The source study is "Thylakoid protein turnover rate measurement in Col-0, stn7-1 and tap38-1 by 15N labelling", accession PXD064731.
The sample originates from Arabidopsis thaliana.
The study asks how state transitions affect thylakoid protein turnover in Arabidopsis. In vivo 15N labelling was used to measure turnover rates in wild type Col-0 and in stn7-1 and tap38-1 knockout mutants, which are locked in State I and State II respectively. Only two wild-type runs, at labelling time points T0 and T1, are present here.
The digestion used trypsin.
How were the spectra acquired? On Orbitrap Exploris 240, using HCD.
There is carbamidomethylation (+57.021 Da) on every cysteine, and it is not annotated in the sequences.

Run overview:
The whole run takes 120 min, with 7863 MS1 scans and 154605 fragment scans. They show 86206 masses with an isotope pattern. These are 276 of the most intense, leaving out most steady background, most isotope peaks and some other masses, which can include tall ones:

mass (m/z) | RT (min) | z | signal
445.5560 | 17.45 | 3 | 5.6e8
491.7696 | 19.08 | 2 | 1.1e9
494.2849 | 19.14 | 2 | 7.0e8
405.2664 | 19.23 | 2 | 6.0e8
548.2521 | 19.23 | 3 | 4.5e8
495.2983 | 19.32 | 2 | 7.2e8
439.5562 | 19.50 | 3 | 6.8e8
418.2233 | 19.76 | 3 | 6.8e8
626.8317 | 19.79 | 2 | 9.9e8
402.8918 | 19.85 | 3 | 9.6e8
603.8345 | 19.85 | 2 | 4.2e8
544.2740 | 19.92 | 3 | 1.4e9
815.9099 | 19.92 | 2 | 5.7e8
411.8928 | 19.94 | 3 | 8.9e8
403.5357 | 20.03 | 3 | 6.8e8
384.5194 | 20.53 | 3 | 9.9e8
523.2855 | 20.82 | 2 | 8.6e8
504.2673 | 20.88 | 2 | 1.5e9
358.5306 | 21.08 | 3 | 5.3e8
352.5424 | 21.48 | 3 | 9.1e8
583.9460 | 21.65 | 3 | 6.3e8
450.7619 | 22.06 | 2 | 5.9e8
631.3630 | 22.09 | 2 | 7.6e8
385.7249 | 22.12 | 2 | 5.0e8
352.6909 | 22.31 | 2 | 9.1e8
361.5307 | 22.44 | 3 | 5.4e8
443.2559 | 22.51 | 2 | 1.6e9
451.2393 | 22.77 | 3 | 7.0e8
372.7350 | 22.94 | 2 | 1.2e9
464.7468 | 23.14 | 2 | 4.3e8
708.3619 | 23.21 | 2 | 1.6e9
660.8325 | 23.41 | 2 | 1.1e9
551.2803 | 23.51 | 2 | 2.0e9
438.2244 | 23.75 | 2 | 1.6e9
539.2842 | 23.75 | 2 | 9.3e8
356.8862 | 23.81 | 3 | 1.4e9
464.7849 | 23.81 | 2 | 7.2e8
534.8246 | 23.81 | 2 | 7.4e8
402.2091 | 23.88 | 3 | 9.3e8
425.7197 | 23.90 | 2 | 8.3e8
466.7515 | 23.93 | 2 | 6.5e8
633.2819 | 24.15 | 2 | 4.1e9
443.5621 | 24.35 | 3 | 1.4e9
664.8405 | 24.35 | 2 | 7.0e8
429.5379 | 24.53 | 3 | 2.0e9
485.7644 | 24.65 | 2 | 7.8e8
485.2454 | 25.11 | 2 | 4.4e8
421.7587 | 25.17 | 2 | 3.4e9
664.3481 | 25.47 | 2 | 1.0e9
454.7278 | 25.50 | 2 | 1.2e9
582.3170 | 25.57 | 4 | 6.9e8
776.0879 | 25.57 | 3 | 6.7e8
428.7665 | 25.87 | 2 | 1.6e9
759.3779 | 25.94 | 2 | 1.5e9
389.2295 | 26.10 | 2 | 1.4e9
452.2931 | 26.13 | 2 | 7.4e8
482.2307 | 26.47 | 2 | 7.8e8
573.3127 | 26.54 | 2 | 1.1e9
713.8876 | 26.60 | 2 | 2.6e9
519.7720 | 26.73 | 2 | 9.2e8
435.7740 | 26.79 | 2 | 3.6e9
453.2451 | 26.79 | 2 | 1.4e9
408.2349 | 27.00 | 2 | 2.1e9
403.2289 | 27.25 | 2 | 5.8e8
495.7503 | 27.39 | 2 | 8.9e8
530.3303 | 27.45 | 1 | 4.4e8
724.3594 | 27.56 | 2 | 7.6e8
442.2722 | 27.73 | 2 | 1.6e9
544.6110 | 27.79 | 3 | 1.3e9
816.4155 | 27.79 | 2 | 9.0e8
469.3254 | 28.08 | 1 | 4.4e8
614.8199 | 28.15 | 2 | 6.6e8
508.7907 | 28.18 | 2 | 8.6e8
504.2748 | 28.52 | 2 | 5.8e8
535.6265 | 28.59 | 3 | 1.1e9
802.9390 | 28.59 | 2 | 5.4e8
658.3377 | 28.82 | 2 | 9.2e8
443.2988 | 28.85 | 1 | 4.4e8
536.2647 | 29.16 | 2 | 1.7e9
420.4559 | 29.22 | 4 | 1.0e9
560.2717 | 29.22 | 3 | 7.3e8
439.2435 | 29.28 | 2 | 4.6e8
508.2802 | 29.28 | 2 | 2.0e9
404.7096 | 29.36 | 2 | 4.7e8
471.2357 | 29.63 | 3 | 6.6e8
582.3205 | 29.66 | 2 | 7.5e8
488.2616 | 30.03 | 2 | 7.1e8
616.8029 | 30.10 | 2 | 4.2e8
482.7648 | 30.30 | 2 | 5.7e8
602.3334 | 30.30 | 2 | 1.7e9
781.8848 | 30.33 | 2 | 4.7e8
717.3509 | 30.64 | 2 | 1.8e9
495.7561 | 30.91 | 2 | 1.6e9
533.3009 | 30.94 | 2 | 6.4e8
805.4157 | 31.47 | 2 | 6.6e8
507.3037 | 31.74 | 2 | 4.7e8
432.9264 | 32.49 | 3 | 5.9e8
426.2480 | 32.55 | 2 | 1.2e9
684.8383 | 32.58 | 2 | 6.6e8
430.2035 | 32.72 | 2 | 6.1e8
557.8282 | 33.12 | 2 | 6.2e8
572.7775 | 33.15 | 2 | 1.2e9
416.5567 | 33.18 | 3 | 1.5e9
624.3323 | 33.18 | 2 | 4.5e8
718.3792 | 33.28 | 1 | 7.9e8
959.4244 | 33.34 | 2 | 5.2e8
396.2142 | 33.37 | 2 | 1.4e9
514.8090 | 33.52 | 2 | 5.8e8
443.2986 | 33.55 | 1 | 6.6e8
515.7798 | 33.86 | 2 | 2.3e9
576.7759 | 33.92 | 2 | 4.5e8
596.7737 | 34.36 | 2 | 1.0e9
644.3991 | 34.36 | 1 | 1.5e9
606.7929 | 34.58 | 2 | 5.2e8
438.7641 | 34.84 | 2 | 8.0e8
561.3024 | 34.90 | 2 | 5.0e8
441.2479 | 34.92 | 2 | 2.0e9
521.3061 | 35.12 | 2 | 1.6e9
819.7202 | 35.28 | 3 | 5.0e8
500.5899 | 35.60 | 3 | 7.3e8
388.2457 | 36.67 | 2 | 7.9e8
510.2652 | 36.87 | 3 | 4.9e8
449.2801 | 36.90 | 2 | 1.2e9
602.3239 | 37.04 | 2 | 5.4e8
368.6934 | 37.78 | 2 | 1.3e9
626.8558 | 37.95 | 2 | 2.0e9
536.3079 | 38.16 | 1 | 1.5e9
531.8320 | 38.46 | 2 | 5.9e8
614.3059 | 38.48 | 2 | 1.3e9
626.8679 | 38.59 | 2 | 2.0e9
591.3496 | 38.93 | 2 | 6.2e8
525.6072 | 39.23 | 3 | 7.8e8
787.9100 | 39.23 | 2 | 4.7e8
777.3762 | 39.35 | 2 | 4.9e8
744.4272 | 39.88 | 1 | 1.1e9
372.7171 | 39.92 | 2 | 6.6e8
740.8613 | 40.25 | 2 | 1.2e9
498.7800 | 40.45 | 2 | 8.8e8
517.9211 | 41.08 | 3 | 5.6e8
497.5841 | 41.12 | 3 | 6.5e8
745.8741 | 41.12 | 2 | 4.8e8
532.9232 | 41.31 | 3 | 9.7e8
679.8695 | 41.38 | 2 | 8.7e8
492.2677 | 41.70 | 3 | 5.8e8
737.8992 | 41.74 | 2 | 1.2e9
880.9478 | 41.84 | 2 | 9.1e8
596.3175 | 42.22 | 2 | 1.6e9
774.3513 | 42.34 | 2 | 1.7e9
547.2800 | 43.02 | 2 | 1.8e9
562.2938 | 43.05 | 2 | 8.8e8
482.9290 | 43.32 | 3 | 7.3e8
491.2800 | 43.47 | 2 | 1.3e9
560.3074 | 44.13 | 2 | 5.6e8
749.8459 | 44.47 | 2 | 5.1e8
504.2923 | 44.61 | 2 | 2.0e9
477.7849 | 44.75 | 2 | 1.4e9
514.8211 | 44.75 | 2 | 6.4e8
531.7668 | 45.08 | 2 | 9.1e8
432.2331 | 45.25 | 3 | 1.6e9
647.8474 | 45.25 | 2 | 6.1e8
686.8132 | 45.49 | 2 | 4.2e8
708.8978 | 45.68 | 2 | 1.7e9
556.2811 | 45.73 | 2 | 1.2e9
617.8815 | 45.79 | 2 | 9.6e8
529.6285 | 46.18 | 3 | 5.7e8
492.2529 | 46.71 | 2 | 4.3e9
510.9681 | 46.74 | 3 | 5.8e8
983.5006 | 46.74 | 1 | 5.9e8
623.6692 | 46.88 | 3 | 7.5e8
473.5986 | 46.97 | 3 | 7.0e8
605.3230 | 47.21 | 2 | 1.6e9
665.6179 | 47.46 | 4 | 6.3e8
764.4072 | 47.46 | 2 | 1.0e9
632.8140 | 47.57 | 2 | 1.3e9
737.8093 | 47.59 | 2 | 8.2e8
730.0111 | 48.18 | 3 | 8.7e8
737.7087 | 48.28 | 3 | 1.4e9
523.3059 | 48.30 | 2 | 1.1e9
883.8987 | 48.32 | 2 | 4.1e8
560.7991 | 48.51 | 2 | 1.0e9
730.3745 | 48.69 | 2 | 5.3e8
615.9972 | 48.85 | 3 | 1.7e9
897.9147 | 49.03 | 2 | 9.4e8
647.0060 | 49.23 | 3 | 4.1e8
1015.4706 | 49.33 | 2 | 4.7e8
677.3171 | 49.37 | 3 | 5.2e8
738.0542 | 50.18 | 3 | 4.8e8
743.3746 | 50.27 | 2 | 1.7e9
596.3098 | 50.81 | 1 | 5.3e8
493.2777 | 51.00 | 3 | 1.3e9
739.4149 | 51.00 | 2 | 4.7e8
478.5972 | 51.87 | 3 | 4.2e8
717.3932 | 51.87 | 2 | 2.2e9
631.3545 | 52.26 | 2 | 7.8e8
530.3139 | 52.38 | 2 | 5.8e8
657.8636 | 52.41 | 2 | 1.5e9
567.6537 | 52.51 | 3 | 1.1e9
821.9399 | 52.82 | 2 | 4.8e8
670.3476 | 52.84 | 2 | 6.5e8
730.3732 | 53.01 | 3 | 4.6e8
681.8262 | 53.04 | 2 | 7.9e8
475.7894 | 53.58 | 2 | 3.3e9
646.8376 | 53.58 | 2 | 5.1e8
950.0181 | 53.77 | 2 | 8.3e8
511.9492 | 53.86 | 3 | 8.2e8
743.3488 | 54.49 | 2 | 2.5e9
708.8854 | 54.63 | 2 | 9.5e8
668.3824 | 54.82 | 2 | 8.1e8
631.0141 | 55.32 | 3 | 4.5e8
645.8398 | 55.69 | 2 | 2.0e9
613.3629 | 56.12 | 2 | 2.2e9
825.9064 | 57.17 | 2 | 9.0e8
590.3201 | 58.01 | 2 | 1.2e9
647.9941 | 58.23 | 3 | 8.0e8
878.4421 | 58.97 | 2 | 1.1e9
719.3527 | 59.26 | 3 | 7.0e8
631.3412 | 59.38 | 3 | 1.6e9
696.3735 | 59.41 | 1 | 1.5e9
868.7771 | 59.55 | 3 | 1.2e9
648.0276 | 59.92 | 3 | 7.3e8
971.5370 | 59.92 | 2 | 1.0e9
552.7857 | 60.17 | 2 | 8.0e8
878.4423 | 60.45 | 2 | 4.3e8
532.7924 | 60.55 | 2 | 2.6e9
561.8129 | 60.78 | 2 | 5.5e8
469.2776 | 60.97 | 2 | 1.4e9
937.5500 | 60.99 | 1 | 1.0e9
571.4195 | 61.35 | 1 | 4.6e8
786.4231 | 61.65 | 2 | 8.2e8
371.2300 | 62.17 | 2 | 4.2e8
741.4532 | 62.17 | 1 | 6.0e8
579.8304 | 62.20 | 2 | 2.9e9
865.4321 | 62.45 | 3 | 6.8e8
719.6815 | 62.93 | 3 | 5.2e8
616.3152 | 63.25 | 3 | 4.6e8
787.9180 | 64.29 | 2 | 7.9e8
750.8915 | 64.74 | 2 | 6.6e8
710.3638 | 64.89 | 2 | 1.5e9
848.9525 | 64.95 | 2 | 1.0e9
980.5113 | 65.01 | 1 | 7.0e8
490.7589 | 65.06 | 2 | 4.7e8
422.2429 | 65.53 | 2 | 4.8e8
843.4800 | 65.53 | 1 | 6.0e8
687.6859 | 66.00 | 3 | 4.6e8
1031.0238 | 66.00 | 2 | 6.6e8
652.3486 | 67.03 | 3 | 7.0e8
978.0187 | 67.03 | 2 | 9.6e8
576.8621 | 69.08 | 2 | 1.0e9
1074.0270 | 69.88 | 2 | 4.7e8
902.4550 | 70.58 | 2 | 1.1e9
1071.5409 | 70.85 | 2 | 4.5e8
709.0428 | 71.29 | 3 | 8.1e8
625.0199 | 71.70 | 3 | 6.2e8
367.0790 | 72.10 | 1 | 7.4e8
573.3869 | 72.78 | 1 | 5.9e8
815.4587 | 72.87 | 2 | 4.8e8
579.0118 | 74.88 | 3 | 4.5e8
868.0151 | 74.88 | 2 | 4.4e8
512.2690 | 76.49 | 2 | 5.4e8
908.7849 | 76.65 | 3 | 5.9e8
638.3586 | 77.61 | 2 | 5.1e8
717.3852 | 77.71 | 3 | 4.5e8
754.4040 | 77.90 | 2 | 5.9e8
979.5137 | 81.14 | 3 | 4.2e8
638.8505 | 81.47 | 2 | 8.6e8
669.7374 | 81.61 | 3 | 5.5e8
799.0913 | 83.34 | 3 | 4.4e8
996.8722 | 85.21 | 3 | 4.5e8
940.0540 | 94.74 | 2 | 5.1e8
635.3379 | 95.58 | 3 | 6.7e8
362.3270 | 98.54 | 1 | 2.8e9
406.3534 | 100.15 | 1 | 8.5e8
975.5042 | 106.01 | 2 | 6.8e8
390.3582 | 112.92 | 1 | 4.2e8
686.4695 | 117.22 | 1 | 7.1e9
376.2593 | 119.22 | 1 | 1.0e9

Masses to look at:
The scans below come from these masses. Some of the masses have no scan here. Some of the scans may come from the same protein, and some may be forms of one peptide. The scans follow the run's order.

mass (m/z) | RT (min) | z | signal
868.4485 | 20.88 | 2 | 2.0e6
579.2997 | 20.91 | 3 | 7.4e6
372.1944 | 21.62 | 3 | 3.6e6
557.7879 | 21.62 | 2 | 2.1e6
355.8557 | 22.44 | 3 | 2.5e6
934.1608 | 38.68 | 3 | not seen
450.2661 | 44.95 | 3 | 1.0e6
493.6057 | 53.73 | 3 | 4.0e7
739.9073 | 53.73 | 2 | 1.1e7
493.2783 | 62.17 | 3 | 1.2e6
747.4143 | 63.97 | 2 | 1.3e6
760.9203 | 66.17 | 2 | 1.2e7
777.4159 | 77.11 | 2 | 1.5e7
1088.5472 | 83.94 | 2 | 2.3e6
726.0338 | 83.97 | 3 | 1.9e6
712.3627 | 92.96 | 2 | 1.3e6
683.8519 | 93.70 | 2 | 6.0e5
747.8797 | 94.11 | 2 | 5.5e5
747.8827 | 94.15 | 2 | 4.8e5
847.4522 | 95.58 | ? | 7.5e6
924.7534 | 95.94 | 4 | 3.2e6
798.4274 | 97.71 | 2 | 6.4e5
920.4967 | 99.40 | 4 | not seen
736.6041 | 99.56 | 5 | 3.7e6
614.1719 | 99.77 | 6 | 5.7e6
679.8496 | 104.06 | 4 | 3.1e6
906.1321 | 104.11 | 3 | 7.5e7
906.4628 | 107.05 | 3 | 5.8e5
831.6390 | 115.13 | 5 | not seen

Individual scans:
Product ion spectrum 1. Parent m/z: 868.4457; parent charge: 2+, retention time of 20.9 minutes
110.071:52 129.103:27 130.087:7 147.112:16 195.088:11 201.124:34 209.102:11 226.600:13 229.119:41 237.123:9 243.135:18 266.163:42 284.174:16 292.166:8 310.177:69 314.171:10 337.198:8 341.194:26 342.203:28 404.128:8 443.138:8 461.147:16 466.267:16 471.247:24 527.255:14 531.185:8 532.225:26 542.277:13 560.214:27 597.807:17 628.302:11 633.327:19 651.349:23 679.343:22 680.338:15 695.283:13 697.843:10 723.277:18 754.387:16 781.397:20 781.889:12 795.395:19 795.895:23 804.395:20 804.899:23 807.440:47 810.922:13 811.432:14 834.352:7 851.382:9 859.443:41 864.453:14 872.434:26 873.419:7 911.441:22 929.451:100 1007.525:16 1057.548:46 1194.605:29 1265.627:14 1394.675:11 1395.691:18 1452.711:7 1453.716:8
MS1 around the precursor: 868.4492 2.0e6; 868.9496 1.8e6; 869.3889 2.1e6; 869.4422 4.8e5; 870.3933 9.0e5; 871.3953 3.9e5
Ranking:
1. DILEAHKGPFTGQ[+0.9840]GHK (fairly confident, 95%)
Protein: Photosystem I P700 chlorophyll a apoprotein A1 (psaA, P56766)
Ions assigned: {"imm. H": 110.07, "y1-H2O": 129.10, "y1-NH3": 130.09, "y1": 147.11, "GH internal": 195.09, "a2": 201.12, "AH internal": 209.10, "b2": 229.12, "LE internal": 243.14, "y2-H2O": 266.16, "y2": 284.17, "LEA internal": 314.17, "AHK internal": 337.20, "y3": 341.19, "b3": 342.20, "b4": 471.25, "y5": 527.26, "b5": 542.28, "y11++": 597.81, "y6": 628.30, "y12++": 633.33, "a6": 651.35, "b6": 679.34, "y13++": 697.84, "y14++": 754.39, "b15++": 795.40, "b15++ iso1": 795.90, "b7": 807.44, "y15++": 810.92, "prec-H2O++": 859.44, "b8": 864.45, "y8": 872.43, "y9-H2O": 911.44, "y9": 929.45, "y10": 1057.55, "y11": 1194.61, "y12": 1265.63, "y13": 1394.68, "b13": 1395.69, "b14": 1452.71, "b14 iso1": 1453.72}

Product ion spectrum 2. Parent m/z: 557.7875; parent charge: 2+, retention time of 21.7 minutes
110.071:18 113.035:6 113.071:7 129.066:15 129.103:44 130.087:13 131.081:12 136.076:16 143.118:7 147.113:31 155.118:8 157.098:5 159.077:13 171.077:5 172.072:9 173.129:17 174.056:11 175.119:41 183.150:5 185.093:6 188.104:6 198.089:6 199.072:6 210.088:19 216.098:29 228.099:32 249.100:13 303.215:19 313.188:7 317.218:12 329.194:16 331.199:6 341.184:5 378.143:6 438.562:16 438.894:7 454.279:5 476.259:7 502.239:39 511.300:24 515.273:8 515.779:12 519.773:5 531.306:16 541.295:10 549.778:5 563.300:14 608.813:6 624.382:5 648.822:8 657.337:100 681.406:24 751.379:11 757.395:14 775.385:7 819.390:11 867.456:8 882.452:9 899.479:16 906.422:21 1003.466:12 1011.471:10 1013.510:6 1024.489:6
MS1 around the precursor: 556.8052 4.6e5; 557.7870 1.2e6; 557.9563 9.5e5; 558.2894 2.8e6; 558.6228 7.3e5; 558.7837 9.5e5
Ranking:
1. TNW[+31.9898]GIGHGIK (fairly confident, 90%)
Protein: Photosystem I P700 chlorophyll a apoprotein A1 (psaA, P56766)
Ions assigned: {"imm. H": 110.07, "y1-H2O": 129.10, "y1-NH3": 130.09, "y1": 147.11, "a2": 188.10, "b2-H2O": 198.09, "b2-NH3": 199.07, "b2": 216.10, "y3": 317.22, "y4": 454.28, "y5": 511.30, "y6": 624.38, "y7": 681.41, "y8-NH3": 882.45, "y8": 899.48, "y9": 1013.51}

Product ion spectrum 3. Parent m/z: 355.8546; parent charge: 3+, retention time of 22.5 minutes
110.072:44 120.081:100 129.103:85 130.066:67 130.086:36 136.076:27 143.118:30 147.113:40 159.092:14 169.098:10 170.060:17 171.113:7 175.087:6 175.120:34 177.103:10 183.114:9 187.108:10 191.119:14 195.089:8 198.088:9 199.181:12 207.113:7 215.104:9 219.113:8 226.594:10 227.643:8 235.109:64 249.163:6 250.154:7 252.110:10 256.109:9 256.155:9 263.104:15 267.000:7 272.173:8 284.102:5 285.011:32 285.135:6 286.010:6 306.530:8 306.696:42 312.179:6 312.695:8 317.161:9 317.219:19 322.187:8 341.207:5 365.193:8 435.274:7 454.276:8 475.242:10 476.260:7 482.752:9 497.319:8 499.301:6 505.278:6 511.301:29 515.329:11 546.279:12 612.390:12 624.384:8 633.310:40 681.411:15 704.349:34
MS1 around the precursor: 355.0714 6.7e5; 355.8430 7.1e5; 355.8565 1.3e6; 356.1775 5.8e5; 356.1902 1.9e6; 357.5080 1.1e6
Compared with scan 2, this peptide measures about 49.02 Da lighter. Shared peaks include scan 2's y1, y3, y4, y5, y6 and y7.
Ranking:
1. TN[-17.0265]WGIGHGIK (leaning, 70%)
2. anything else (doubtful, 30%)
Protein: Photosystem I P700 chlorophyll a apoprotein A1 (psaA, P56766), if the peptide is right
Ions assigned: {"imm. H": 110.07, "y1-H2O": 129.10, "y1-NH3": 130.09, "y1": 147.11, "imm. W": 159.09, "y4++": 227.64, "GHG internal": 252.11, "y5++": 256.16, "y6++": 312.70, "y3": 317.22, "y7++": 341.21, "GIGH internal": 365.19, "y4": 454.28, "y9++": 482.75, "y5": 511.30, "y6": 624.38, "y7": 681.41}

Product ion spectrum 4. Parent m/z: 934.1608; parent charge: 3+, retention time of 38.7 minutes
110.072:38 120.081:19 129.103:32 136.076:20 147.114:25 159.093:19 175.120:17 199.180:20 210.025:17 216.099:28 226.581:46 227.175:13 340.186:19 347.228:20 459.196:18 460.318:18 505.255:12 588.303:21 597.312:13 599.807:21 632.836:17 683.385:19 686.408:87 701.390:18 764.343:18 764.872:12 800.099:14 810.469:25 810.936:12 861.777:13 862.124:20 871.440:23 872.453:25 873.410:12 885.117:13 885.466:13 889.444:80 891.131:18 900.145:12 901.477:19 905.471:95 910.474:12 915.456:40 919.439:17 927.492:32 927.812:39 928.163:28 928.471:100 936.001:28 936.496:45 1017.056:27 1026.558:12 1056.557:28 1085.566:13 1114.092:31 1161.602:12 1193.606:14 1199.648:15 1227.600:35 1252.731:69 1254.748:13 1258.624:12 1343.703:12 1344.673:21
Ranking:
1. TNWGIGHGIKDILEAHKGPFTGQGHK as its M+2 isotope (fairly confident, 90%)
Protein: Photosystem I P700 chlorophyll a apoprotein A1 (psaA, P56766)
Ions assigned: {"imm. H": 110.07, "imm. F": 120.08, "y1-H2O": 129.10, "y1": 147.11, "imm. W": 159.09, "b2": 216.10, "b4": 459.20, "y11-H2O++": 588.30, "y11++": 597.31, "y12++": 632.84, "y8": 871.44, "b9-NH3": 919.44, "prec-H2O+++": 927.49, "prec-NH3+++": 927.81, "y9": 928.47, "b17++": 936.00, "b17++ iso1": 936.50, "y19++": 1017.06, "y10": 1056.56, "y20++": 1085.57, "y21++": 1114.09, "b11-H2O": 1161.60, "y11": 1193.61}

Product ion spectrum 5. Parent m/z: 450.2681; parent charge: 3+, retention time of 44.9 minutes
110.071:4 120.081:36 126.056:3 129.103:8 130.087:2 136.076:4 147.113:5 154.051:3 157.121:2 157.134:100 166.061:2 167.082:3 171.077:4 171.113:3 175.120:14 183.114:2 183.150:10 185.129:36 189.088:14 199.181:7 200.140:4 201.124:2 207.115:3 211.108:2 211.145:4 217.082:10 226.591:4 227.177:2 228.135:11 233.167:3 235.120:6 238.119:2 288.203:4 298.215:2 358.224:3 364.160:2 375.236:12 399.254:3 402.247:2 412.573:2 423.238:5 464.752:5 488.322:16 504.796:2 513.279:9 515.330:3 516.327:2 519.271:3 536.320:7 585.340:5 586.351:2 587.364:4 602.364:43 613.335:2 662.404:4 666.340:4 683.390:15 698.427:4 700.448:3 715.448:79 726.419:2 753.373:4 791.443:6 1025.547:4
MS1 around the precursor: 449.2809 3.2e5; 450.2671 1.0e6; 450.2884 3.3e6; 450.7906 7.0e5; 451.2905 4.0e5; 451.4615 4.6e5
Ranking:
1. IPLPHEFILNR (fairly confident, 90%)
Protein: Photosystem I P700 chlorophyll a apoprotein A1 (psaA, P56766)
Ions assigned: {"imm. H": 110.07, "imm. F": 120.08, "y1": 175.12, "a2": 183.15, "b2": 211.15, "y3": 402.25, "y7++": 464.75, "y8++": 513.28, "y4": 515.33, "y5": 662.40, "y6": 791.44, "y8": 1025.55}

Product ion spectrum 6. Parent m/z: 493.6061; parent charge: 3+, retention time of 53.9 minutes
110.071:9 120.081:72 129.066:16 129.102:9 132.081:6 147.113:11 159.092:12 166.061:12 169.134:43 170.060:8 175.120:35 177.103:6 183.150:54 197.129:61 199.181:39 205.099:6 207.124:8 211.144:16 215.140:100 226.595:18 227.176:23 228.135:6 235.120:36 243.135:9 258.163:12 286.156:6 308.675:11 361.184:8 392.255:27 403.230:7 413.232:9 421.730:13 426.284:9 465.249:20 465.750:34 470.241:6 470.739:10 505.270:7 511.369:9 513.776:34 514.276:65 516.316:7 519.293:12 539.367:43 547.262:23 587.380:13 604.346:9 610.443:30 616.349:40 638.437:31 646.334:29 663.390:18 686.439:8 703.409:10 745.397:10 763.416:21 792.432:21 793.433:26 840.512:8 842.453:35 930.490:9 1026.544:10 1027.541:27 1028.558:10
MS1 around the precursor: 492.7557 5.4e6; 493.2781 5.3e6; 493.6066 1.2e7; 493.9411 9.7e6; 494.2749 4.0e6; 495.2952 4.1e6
Ranking:
1. EIPLPHEFILN[+0.9840]R (fairly confident, 95%)
Protein: Photosystem I P700 chlorophyll a apoprotein A1 (psaA, P56766)
Ions assigned: {"imm. H": 110.07, "imm. F": 120.08, "y1": 175.12, "a2": 215.14, "b2": 243.14, "y3": 403.23, "y7++": 465.25, "y8-NH3++": 505.27, "y8++": 513.78, "y4": 516.32, "y5": 663.39, "y6": 792.43, "y8": 1026.54}

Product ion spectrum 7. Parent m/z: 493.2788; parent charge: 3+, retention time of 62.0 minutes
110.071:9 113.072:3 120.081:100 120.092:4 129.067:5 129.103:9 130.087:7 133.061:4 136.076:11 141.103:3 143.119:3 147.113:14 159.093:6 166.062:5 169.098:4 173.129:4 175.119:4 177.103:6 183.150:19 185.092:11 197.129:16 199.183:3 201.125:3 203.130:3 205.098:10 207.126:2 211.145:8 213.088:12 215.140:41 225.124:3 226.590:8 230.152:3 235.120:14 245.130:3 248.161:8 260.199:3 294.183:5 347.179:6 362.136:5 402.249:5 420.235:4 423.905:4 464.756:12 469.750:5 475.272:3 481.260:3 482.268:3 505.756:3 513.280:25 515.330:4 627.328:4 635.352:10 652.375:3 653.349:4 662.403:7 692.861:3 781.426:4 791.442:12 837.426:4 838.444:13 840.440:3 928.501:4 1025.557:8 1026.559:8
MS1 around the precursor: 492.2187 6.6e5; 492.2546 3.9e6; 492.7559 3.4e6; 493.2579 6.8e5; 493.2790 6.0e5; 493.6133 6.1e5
Against scan 6, this peptide measures about 0.98 Da lighter. Recurring here: that scan's y1. Shifted by that mass, divided by the ion's charge: that scan's y3 to 402.25, y4 to 515.33, y5 to 662.40, y6 to 791.44, y7++ to 464.76.
Ranking:
1. EIPLPHEFILNR (confident, 99%)
Protein: Photosystem I P700 chlorophyll a apoprotein A1 (psaA, P56766)
Ions assigned: {"imm. H": 110.07, "imm. F": 120.08, "y1": 175.12, "IP-CO internal": 183.15, "PH-CO internal": 207.13, "IP internal": 211.15, "a2": 215.14, "b2-H2O": 225.12, "PH internal": 235.12, "y3": 402.25, "y7++": 464.76, "y8++": 513.28, "y4": 515.33, "y5": 662.40, "y6": 791.44, "y7": 928.50, "y8": 1025.56, "y8 iso1": 1026.56}

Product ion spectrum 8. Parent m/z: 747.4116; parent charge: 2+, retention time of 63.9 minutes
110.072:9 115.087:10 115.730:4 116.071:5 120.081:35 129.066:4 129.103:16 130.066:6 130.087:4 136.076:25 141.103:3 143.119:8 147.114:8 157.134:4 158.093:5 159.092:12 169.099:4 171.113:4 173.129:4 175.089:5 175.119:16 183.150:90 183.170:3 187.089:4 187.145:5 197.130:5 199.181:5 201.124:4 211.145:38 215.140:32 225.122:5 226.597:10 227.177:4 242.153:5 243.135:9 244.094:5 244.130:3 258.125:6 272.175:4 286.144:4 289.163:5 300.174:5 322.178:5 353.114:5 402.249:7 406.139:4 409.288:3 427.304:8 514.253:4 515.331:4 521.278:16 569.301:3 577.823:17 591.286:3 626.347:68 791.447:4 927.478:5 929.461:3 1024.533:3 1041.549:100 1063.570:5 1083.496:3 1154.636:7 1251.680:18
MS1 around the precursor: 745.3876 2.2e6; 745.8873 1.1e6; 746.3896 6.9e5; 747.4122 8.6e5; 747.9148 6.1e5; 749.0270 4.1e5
Ranking:
1. EIPLPH[+15.9949]EFILNR (tentative, 40%)
2. EIPLP[+15.9949]HEFILNR (doubtful, 35%)
3. anything else (doubtful, 25%)
Protein: Photosystem I P700 chlorophyll a apoprotein A1 (psaA, P56766), if the peptide is right
Ions assigned for the first candidate: {"imm. H": 110.07, "imm. F": 120.08, "y1-NH3": 158.09, "y1": 175.12, "IP-CO internal": 183.15, "IL-CO internal": 199.18, "IP internal": 211.15, "a2": 215.14, "b2-H2O": 225.12, "IL internal": 227.18, "b2": 243.14, "y2": 289.16, "b3-H2O": 322.18, "y3": 402.25, "y4": 515.33, "y8++": 521.28, "y9-NH3++": 569.30, "y9++": 577.82, "y10++": 626.35, "y6": 791.45, "y7-NH3": 927.48, "y8-NH3": 1024.53, "y8": 1041.55, "y9": 1154.64, "y10": 1251.68}

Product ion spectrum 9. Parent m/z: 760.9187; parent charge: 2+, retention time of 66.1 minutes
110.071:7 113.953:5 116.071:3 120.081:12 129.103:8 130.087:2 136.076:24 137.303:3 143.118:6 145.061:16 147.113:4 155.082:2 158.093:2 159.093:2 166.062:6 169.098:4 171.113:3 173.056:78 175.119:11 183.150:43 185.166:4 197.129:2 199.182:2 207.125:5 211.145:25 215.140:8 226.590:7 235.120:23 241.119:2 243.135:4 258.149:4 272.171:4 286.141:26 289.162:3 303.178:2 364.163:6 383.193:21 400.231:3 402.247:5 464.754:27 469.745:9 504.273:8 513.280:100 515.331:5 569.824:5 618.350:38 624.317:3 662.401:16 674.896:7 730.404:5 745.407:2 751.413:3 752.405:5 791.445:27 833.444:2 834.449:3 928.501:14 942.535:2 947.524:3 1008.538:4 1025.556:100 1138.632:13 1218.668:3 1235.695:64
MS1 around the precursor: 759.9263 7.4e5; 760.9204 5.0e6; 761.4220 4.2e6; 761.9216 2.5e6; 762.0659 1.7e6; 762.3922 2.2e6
Relative to scan 7, the neutral mass is about 43.01 Da heavier. The peaks in common include that scan's y3, y4, y5, y6, y7, y7++, y8 and y8++.
Ranking:
1. [+43.0058]-EIPLPHEFILNR (fairly confident, 90%)
Protein: Photosystem I P700 chlorophyll a apoprotein A1 (psaA, P56766)
Ions assigned: {"imm. H": 110.07, "imm. F": 120.08, "a1": 145.06, "y1-NH3": 158.09, "b1": 173.06, "y1": 175.12, "IP-CO internal": 183.15, "PH-CO internal": 207.13, "IP internal": 211.15, "PH internal": 235.12, "a2": 258.15, "b2": 286.14, "y2": 289.16, "PHE internal": 364.16, "b3": 383.19, "y3": 402.25, "y7++": 464.75, "y8-H2O++": 504.27, "y8++": 513.28, "y4": 515.33, "y9++": 569.82, "y10++": 618.35, "PHEFI internal": 624.32, "y5": 662.40, "y11++": 674.90, "prec-NH3++": 752.41, "y6": 791.45, "y7": 928.50, "y8-NH3": 1008.54, "y8": 1025.56, "y9": 1138.63, "y10-NH3": 1218.67, "y10": 1235.70}

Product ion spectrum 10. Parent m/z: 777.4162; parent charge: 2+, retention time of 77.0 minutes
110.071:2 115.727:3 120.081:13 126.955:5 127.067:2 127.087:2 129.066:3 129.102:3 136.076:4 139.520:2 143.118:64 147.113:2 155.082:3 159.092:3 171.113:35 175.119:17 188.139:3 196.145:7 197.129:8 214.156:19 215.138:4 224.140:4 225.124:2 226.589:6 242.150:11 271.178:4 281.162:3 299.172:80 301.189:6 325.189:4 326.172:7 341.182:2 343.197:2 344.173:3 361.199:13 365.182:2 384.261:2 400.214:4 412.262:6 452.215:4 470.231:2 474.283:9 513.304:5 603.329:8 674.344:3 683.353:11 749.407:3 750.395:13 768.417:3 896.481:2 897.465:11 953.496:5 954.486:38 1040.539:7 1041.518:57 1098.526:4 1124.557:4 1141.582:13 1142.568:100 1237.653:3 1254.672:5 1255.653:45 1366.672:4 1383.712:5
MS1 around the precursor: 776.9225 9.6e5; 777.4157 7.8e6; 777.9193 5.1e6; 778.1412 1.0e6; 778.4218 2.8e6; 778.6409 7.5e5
Ranking:
1. GIQITSGFFQ[+0.9840]IWR (confident, 99%)
Protein: Photosystem I P700 chlorophyll a apoprotein A1 (psaA, P56766)
Ions assigned: {"imm. F": 120.08, "a2": 143.12, "imm. W": 159.09, "b2": 171.11, "y1": 175.12, "IT-H2O internal": 197.13, "IQ-CO internal": 214.16, "IT internal": 215.14, "IQ internal": 242.15, "a3": 271.18, "b3-H2O": 281.16, "b3": 299.17, "QIT-H2O internal": 325.19, "QIT internal": 343.20, "y2-NH3": 344.17, "y2": 361.20, "y3": 474.28, "b5": 513.30, "y4": 603.33, "y11-H2O++": 683.35, "y5": 750.40, "y6": 897.47, "y7": 954.49, "y8": 1041.52, "y9-H2O": 1124.56, "y9": 1142.57, "y10": 1255.65, "y11-NH3": 1366.67, "y11": 1383.71}

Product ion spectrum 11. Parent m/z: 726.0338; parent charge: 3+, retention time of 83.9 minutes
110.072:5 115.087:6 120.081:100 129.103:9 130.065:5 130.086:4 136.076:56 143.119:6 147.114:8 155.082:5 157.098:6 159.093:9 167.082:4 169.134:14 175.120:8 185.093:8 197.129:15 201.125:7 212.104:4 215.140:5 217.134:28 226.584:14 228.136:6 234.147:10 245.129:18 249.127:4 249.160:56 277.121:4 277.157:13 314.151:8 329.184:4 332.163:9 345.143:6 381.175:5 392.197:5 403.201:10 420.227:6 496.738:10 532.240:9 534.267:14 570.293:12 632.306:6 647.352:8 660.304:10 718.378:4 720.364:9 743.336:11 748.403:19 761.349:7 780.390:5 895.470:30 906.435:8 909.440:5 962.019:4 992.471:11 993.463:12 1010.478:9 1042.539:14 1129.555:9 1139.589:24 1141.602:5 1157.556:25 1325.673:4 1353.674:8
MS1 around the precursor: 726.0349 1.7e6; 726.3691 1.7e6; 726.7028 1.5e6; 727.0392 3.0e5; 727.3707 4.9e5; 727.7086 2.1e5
Ranking:
1. LYPSFAEGATPFFTLNWSK (confident, 99%)
Protein: Photosystem I P700 chlorophyll a apoprotein A1 (psaA, P56766)
Ions assigned: {"imm. F": 120.08, "y1-H2O": 129.10, "y1-NH3": 130.09, "imm. Y": 136.08, "y1": 147.11, "PS-CO internal": 157.10, "imm. W": 159.09, "PS-H2O internal": 167.08, "PS internal": 185.09, "TL-H2O internal": 197.13, "TL internal": 215.14, "PF-CO internal": 217.13, "LN internal": 228.14, "y2": 234.15, "PF internal": 245.13, "a2": 249.16, "b2": 277.16, "PSF-H2O internal": 314.15, "TLN internal": 329.18, "PSF internal": 332.16, "PFF internal": 392.20, "y3-NH3": 403.20, "y3": 420.23, "PSFAE internal": 532.24, "y4": 534.27, "y9++": 570.29, "y5": 647.35, "prec-NH3+++": 720.36, "y6": 748.40, "y7": 895.47, "y8": 1042.54, "y9": 1139.59}

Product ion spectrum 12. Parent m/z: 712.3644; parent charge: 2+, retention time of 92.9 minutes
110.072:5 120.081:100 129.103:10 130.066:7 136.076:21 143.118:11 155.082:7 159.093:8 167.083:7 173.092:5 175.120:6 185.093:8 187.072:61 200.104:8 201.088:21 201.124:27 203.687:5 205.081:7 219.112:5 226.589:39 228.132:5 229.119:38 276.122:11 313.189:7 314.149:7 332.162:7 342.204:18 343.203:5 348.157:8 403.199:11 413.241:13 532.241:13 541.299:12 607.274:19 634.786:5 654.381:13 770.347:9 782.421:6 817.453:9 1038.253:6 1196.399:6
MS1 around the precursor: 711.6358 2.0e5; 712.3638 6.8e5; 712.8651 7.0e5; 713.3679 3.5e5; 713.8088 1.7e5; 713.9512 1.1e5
Ranking:
1. DLLAQLYPSFAEG (confident, 99%)
Protein: Photosystem I P700 chlorophyll a apoprotein A1 (psaA, P56766)
Ions assigned: {"imm. F": 120.08, "imm. Y": 136.08, "PS-H2O internal": 167.08, "AE-CO internal": 173.09, "PS internal": 185.09, "y2-H2O": 187.07, "AQ internal": 200.10, "AE internal": 201.09, "a2": 201.12, "y2": 205.08, "FA internal": 219.11, "b2": 229.12, "y3": 276.12, "LAQ internal": 313.19, "PSF-H2O internal": 314.15, "PSF internal": 332.16, "b3": 342.20, "YPS internal": 348.16, "PSFA internal": 403.20, "b4": 413.24, "PSFAE internal": 532.24, "b5": 541.30, "y6": 607.27, "b6": 654.38, "y7": 770.35, "b7": 817.45}

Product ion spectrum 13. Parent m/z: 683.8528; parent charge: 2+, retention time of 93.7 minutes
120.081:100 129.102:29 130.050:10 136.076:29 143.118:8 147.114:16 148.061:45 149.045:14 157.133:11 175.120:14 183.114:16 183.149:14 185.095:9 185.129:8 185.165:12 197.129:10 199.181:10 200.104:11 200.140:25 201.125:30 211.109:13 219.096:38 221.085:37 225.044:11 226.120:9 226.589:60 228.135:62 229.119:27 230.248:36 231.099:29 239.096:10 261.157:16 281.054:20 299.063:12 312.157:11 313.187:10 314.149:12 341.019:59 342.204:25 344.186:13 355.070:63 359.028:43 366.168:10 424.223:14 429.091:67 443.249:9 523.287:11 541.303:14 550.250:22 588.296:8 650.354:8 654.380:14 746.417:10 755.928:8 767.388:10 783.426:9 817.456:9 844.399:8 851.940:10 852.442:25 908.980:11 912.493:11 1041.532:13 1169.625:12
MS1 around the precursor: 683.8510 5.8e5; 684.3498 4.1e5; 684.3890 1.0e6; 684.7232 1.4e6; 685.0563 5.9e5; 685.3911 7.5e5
Compared with scan 12, this peptide measures about 57.02 Da lighter. Shared peaks include that scan's b2, b3, b5, b6 and b7. Shifted by that mass: scan 12's y2 to 148.06 (y1 here), y3 to 219.10 (y2 here), y6 to 550.25 (y5 here).
Ranking:
1. DLLAQLYPSFAE (confident, 99%)
Protein: Photosystem I P700 chlorophyll a apoprotein A1 (psaA, P56766)
Ions assigned: {"imm. F": 120.08, "y1-H2O": 130.05, "imm. Y": 136.08, "y1": 148.06, "a2": 201.13, "b2-H2O": 211.11, "y2": 219.10, "b2": 229.12, "LAQ internal": 313.19, "b3": 342.20, "y3": 366.17, "b5-H2O": 523.29, "b5": 541.30, "y5": 550.25, "b6": 654.38, "b7": 817.46}

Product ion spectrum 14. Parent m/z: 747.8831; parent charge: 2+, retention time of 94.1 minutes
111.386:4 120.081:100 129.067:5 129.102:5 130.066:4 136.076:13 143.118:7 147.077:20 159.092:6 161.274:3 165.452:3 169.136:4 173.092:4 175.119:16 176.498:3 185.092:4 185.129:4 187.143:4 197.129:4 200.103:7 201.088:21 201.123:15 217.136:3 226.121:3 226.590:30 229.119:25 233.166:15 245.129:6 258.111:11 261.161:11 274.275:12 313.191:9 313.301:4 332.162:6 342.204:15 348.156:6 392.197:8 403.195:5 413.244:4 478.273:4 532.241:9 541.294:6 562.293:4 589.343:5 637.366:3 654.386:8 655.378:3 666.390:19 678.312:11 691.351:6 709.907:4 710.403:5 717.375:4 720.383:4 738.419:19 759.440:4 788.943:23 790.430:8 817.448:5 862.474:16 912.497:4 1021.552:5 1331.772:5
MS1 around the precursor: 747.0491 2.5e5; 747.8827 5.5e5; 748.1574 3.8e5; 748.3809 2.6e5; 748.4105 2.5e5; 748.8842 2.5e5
Relative to scan 12, this peptide measures about 71.04 Da heavier. Recurring here: that scan's b2, b3, b4, b6 and b7. Moved by the same mass: scan 12's y6 to 678.31 (y7 here).
Ranking:
1. DLLAQLYPSFAEGA (confident, 99%)
Protein: Photosystem I P700 chlorophyll a apoprotein A1 (psaA, P56766)
Ions assigned: {"imm. F": 120.08, "y2-H2O": 129.07, "imm. Y": 136.08, "y2": 147.08, "a2": 201.12, "b2": 229.12, "y3-H2O": 258.11, "LAQ internal": 313.19, "PSF internal": 332.16, "b3": 342.20, "YPS internal": 348.16, "b4": 413.24, "PSFAE internal": 532.24, "b6": 654.39, "y7": 678.31, "b7": 817.45}

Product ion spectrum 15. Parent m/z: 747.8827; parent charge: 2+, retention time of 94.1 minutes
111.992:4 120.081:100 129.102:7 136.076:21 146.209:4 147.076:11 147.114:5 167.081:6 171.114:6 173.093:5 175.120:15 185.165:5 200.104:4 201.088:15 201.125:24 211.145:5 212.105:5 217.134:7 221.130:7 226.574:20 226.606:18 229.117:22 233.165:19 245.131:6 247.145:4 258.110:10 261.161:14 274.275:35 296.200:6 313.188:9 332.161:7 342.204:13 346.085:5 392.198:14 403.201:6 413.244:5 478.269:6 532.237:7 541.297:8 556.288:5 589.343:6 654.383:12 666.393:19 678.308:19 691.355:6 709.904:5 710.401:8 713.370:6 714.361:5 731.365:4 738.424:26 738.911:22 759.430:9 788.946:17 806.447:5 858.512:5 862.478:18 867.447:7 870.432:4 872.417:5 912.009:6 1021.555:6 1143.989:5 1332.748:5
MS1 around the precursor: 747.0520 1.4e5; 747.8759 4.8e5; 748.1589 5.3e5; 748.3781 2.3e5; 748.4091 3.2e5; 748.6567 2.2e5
Same precursor as scan 14 and at about the same time. Shared peaks include scan 14's b2, b3, b4, b6, y2 and y7.
Ranking:
1. DLLAQLYPSFAEGA (confident, 99%)
Protein: Photosystem I P700 chlorophyll a apoprotein A1 (psaA, P56766)
Ions assigned: {"imm. F": 120.08, "imm. Y": 136.08, "y2": 147.08, "a2": 201.13, "b2": 229.12, "y3-H2O": 258.11, "LAQ internal": 313.19, "PSF internal": 332.16, "b3": 342.20, "PSFA internal": 403.20, "b4": 413.24, "PSFAE internal": 532.24, "b5": 541.30, "b6": 654.38, "y7": 678.31}

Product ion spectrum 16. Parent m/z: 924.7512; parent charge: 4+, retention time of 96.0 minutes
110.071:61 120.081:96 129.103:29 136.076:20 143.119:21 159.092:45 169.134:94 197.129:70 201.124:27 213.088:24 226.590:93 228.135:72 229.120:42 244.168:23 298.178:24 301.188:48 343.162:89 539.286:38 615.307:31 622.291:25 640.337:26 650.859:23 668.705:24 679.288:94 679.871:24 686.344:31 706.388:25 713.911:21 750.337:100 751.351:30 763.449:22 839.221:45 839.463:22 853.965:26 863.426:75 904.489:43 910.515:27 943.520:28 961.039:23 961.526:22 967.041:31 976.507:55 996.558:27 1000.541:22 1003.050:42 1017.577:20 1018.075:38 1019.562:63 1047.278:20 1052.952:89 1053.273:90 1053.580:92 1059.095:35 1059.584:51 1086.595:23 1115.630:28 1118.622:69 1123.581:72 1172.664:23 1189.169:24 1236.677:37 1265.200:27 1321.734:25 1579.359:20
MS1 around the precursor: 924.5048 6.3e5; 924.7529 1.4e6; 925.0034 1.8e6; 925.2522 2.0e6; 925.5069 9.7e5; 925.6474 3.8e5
Ranking:
1. GGLDPVTGGLWLTDIAHHHLAIAILFLIAGHM[+15.9949]YR as its M+1 isotope (fairly confident, 85%)
2. anything else (doubtful, 15%)
Protein: Photosystem I P700 chlorophyll a apoprotein A1 (psaA, P56766)
Ions assigned: {"imm. H": 110.07, "imm. F": 120.08, "imm. Y": 136.08, "imm. W": 159.09, "b3": 228.14, "PVT internal": 298.18, "b4": 343.16, "b6": 539.29, "y5-CH4SO": 615.31, "y4": 622.29, "b7": 640.34, "y5": 679.29, "y6-CH4SO": 686.34, "y6": 750.34, "y7": 863.43, "y24+++": 943.52, "y8": 976.51, "y17++": 996.56, "y9-CH4SO": 1059.58, "y9": 1123.58, "y10-CH4SO": 1172.66, "y10": 1236.68, "y22++": 1265.20, "y23++": 1321.73}

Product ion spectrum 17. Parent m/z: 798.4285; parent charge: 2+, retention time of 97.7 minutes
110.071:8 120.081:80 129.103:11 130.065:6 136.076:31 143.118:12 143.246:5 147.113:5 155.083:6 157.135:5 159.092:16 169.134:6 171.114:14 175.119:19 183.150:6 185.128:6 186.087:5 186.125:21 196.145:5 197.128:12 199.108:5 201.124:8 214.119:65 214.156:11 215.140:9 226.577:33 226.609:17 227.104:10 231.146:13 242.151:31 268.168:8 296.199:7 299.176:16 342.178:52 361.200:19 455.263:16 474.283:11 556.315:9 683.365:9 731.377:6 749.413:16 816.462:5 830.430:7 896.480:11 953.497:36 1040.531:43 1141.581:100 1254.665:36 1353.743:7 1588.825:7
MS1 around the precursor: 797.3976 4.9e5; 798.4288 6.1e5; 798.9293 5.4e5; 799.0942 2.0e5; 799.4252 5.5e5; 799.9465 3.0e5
Relative to scan 10, the neutral mass is about 42.02 Da heavier. The peaks in common include scan 10's y1, y2 and y3.
Ranking:
1. [+43.0058]-GIQITSGFFQIWR (fairly confident, 85%)
2. anything else (doubtful, 15%)
Protein: Photosystem I P700 chlorophyll a apoprotein A1 (psaA, P56766)
Ions assigned: {"imm. F": 120.08, "imm. W": 159.09, "y1": 175.12, "a2": 186.13, "IT-H2O internal": 197.13, "b2": 214.12, "IQ-CO internal": 214.16, "IT internal": 215.14, "IQ internal": 242.15, "b3": 342.18, "y2": 361.20, "b4": 455.26, "y3": 474.28, "b5": 556.32, "y5": 749.41, "y6": 896.48, "y7": 953.50, "y8": 1040.53, "y9": 1141.58, "y10": 1254.67}

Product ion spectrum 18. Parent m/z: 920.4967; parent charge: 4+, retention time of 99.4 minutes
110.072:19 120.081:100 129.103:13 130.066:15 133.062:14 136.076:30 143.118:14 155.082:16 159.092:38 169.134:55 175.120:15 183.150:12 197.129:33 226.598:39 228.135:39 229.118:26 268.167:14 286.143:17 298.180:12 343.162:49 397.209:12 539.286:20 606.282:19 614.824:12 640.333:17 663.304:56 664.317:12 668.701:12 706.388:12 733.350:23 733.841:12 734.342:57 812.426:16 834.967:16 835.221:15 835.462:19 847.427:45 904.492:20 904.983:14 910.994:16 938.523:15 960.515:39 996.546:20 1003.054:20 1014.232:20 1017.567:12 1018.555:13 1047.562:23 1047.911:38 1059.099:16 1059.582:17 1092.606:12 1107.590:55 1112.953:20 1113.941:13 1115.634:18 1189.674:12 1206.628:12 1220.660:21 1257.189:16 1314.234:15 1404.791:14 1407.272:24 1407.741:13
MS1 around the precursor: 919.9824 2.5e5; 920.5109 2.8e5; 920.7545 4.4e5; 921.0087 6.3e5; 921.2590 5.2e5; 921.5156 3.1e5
Ranking:
1. GGLDPVTGGLWLTDIAHHHLAIAILFLIAGHMYR (fairly confident, 90%)
Protein: Photosystem I P700 chlorophyll a apoprotein A1 (psaA, P56766)
Ions assigned: {"imm. H": 110.07, "imm. F": 120.08, "imm. Y": 136.08, "imm. W": 159.09, "PV-CO internal": 169.13, "y1": 175.12, "PV internal": 197.13, "y3-NH3++": 226.60, "b3": 228.14, "LD internal": 229.12, "GLD internal": 286.14, "PVT internal": 298.18, "b4": 343.16, "b6": 539.29, "y4": 606.28, "b7": 640.33, "y5": 663.30, "y6": 734.34, "y7": 847.43, "y8": 960.52, "y28+++": 1047.56, "y19++": 1092.61, "y9": 1107.59, "y30+++": 1112.95, "y10": 1220.66, "y22++": 1257.19, "y12": 1404.79}

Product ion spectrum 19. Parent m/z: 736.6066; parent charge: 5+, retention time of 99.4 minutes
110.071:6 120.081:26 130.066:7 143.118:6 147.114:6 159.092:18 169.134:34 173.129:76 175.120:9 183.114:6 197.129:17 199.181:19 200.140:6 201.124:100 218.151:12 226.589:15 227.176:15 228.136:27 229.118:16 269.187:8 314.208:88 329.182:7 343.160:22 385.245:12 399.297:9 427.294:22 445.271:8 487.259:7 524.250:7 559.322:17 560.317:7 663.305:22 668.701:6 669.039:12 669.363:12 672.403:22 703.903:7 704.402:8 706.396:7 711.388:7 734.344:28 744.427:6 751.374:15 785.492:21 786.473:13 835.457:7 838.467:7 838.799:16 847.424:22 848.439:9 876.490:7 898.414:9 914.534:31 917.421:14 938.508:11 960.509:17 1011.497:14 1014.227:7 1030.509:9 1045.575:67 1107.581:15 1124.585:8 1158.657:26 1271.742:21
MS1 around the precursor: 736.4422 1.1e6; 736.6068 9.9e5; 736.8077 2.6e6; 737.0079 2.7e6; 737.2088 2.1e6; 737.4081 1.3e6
Same neutral mass as scan 18, in a different charge state and at about the same time. The peaks in common include that scan's b3, b4, y1, y5, y6, y7, y8 and y9.
Ranking:
1. GGLDPVTGGLWLTDIAHHHLAIAILFLIAGHMYR (fairly confident, 90%)
Protein: Photosystem I P700 chlorophyll a apoprotein A1 (psaA, P56766)
Ions assigned: {"imm. H": 110.07, "imm. F": 120.08, "imm. W": 159.09, "y1": 175.12, "a3": 200.14, "b3": 228.14, "b4": 343.16, "y5": 663.31, "y6": 734.34, "y22+++": 838.47, "y22+++ iso1": 838.80, "y7": 847.42, "y8": 960.51, "y9": 1107.58}
Likely also present: TVLIMELINNIAK [z=2] - y1 147.11, b2 201.12, y2 218.15, b3 314.21, b4 427.29, y5 559.32, y6 672.40, y7 785.49, y8 914.53, y9 1045.58, y10 1158.66, y11 1271.74

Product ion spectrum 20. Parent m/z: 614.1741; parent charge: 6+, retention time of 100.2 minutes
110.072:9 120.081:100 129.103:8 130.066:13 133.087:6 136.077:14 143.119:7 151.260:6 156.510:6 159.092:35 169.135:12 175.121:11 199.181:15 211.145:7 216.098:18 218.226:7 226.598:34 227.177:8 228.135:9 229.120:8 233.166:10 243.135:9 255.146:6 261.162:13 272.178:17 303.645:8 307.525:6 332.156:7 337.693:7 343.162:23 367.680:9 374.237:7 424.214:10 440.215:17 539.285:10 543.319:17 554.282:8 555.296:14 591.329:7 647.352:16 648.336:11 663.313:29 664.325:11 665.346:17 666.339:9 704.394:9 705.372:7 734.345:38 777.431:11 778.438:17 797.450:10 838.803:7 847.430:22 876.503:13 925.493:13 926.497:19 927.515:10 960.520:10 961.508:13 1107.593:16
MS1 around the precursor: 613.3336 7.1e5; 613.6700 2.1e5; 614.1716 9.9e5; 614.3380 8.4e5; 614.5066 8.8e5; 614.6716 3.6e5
Ranking:
1. GGLDPVTGGLWLTDIAHHHLAIAILFLIAGHMYR as its M+1 isotope (fairly confident, 90%)
Protein: Photosystem I P700 chlorophyll a apoprotein A1 (psaA, P56766)
Ions assigned: {"imm. H": 110.07, "imm. F": 120.08, "imm. Y": 136.08, "imm. W": 159.09, "y1": 175.12, "IL-CO internal": 199.18, "TGG internal": 216.10, "y3-NH3++": 226.60, "IL internal": 227.18, "b3": 228.14, "LD internal": 229.12, "LF-CO internal": 233.17, "LF internal": 261.16, "y4++": 303.65, "y5++": 332.16, "b4": 343.16, "y6++": 367.68, "y7++": 424.21, "b5": 440.22, "b6": 539.29, "y9++": 554.28, "y5": 663.31, "y6": 734.35, "y7": 847.43, "y8": 960.52, "y9": 1107.59}

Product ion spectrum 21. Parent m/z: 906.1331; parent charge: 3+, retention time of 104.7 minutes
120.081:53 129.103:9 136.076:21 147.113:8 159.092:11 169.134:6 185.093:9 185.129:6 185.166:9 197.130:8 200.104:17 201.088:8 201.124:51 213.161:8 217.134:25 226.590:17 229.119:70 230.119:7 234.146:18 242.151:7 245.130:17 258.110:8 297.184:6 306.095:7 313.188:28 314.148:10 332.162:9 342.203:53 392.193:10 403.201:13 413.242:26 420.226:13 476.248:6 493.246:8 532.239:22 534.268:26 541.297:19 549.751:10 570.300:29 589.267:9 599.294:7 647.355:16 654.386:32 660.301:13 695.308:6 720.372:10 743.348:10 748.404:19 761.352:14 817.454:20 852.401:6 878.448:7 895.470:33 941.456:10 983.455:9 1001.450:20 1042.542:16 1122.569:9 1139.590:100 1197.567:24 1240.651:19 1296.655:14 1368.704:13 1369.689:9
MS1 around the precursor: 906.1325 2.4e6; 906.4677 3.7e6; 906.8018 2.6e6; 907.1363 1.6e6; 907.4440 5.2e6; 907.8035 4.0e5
Against scan 11, this peptide measures about 540.30 Da heavier. Recurring here: that scan's y3, y4, y5, y6, y7, y8, y9 and y9++. Shifted by that mass: scan 11's b2 to 817.45 (b7 here).
Ranking:
1. DLLAQLYPSFAEGATPFFTLNWSK (confident, 99%)
Protein: Photosystem I P700 chlorophyll a apoprotein A1 (psaA, P56766)
Ions assigned: {"imm. F": 120.08, "y1-H2O": 129.10, "imm. Y": 136.08, "y1": 147.11, "imm. W": 159.09, "PS internal": 185.09, "LA internal": 185.13, "AQ internal": 200.10, "AE internal": 201.09, "a2": 201.12, "PF-CO internal": 217.13, "b2": 229.12, "y2": 234.15, "QL internal": 242.15, "PF internal": 245.13, "AEG internal": 258.11, "LAQ internal": 313.19, "PSF-H2O internal": 314.15, "PSF internal": 332.16, "b3": 342.20, "y3-NH3": 403.20, "b4": 413.24, "y3": 420.23, "TPFF internal": 493.25, "PSFAE internal": 532.24, "y4": 534.27, "b5": 541.30, "y9++": 570.30, "PSFAEG internal": 589.27, "y5": 647.36, "b6": 654.39, "PFFTLN internal": 720.37, "y6": 748.40, "b7": 817.45, "y7-NH3": 878.45, "y7": 895.47, "y17-H2O++": 941.46, "y8": 1042.54, "y9-NH3": 1122.57, "y9": 1139.59, "y10": 1240.65, "y12": 1368.70}

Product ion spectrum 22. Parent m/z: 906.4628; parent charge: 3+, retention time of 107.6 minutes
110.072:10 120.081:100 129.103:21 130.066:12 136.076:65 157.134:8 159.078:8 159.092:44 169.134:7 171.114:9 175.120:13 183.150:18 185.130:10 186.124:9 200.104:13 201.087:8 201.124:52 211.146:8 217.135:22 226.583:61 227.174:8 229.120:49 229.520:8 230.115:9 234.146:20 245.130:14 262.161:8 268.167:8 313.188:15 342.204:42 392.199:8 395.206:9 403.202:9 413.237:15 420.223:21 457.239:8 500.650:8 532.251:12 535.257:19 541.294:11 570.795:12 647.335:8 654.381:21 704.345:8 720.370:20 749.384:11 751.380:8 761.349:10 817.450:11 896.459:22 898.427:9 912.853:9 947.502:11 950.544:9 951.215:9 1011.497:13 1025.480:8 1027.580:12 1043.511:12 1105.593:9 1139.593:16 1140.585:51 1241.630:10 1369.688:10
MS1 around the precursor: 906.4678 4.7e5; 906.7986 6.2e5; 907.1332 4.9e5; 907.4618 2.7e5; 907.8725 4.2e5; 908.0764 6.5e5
Compared with scan 21, this peptide measures about 0.99 Da heavier. Recurring here: that scan's b2, b3, b4, b5, b6, b7, y2 and y3. Moved by the same mass: that scan's y4 to 535.26, y6 to 749.38, y7 to 896.46, y8 to 1043.51, y9 to 1140.59.
Ranking:
1. DLLAQLYPSFAEGATPFFTLN[+0.9840]WSK (confident, 99%)
Protein: Photosystem I P700 chlorophyll a apoprotein A1 (psaA, P56766)
Ions assigned: {"imm. F": 120.08, "y1-H2O": 129.10, "imm. Y": 136.08, "LA-CO internal": 157.13, "imm. W": 159.09, "LA internal": 185.13, "AQ internal": 200.10, "AE internal": 201.09, "a2": 201.12, "PF-CO internal": 217.14, "b2": 229.12, "GAT internal": 230.12, "y2": 234.15, "PF internal": 245.13, "LAQ internal": 313.19, "b3": 342.20, "PFF internal": 392.20, "y3-NH3": 403.20, "b4": 413.24, "y3": 420.22, "y4": 535.26, "b5": 541.29, "y9++": 570.80, "b6": 654.38, "y6": 749.38, "b7": 817.45, "y7": 896.46, "y8": 1043.51, "y9": 1140.59, "y10": 1241.63, "y12": 1369.69}

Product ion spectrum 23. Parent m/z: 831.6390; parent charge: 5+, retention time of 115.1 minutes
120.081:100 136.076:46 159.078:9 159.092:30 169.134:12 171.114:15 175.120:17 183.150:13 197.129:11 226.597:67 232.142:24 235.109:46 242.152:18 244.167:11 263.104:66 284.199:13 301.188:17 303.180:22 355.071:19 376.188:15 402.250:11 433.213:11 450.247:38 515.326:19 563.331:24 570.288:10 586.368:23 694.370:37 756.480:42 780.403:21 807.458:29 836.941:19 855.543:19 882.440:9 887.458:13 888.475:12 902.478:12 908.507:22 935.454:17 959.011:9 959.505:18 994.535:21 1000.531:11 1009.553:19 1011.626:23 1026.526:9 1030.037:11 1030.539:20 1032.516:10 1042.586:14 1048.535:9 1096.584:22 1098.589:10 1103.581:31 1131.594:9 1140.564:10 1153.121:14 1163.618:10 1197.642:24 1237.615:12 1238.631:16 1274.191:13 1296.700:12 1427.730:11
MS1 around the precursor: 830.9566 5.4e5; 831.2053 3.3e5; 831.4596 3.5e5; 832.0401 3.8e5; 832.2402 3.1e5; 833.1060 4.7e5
Ranking:
1. ASGITSELQLYCTAIGALVFAALMLFAGWFHYHKAAPK (fairly confident, 90%)
Protein: Photosystem I P700 chlorophyll a apoprotein A1 (psaA, P56766)
Ions assigned: {"imm. F": 120.08, "imm. Y": 136.08, "b2": 159.08, "imm. W": 159.09, "AIG internal": 242.15, "y2": 244.17, "ALV internal": 284.20, "y13++": 780.40, "y14++": 836.94, "b9": 887.46, "y15++": 902.48, "y16++": 959.01, "y16++ iso1": 959.51, "y17++": 994.54, "b10": 1000.53, "y18++": 1030.04, "y18++ iso1": 1030.54, "y9": 1098.59, "y19++": 1103.58, "y20++": 1153.12, "b11": 1163.62}

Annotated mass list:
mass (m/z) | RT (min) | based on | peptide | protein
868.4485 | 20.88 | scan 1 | DILEAHKGPFTGQ[+0.9840]GHK | psaA
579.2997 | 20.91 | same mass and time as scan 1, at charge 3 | DILEAHKGPFTGQ[+0.9840]GHK | psaA
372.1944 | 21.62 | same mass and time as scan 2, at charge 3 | TNW[+31.9898]GIGHGIK | psaA
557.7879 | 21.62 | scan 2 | TNW[+31.9898]GIGHGIK | psaA
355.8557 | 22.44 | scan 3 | TN[-17.0265]WGIGHGIK (uncertain) | psaA, if the peptide is right
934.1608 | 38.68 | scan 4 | TNWGIGHGIKDILEAHKGPFTGQGHK as its M+2 isotope | psaA
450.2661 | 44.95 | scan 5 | IPLPHEFILNR | psaA
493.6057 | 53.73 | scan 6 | EIPLPHEFILN[+0.9840]R | psaA
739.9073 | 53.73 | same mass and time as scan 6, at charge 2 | EIPLPHEFILN[+0.9840]R | psaA
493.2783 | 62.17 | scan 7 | EIPLPHEFILNR | psaA
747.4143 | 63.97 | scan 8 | EIPLPH[+15.9949]EFILNR (only a guess) | psaA, if the peptide is right
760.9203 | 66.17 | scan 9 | [+43.0058]-EIPLPHEFILNR | psaA
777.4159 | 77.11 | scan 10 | GIQITSGFFQ[+0.9840]IWR | psaA
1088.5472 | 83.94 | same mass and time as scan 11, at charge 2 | LYPSFAEGATPFFTLNWSK | psaA
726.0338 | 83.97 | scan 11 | LYPSFAEGATPFFTLNWSK | psaA
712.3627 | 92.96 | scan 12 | DLLAQLYPSFAEG | psaA
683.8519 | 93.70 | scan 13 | DLLAQLYPSFAE | psaA
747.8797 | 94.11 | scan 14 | DLLAQLYPSFAEGA | psaA
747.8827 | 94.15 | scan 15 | DLLAQLYPSFAEGA | psaA
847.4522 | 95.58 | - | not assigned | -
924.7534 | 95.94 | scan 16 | GGLDPVTGGLWLTDIAHHHLAIAILFLIAGHM[+15.9949]YR as its M+1 isotope | psaA
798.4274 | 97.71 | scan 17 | [+43.0058]-GIQITSGFFQIWR | psaA
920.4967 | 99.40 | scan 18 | GGLDPVTGGLWLTDIAHHHLAIAILFLIAGHMYR | psaA
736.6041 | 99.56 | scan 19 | GGLDPVTGGLWLTDIAHHHLAIAILFLIAGHMYR | psaA
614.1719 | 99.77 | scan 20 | GGLDPVTGGLWLTDIAHHHLAIAILFLIAGHMYR as its M+1 isotope | psaA
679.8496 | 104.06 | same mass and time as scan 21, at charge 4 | DLLAQLYPSFAEGATPFFTLNWSK | psaA
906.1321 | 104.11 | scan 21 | DLLAQLYPSFAEGATPFFTLNWSK | psaA
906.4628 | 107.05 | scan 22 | DLLAQLYPSFAEGATPFFTLN[+0.9840]WSK | psaA
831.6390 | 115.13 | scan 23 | ASGITSELQLYCTAIGALVFAALMLFAGWFHYHKAAPK | psaA

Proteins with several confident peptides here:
- Scans 1, 2, 4, 5, 6, 7, 9, 10, 11, 12, 13, 14, 15, 16, 17, 18, 19, 20, 21, 22 and 23: 13 peptides of Photosystem I P700 chlorophyll a apoprotein A1 (psaA, P56766). These scans cover residues 134-184, 233-268 and 277-336 of its 750 residues. Scans 3 and 8 may belong here too.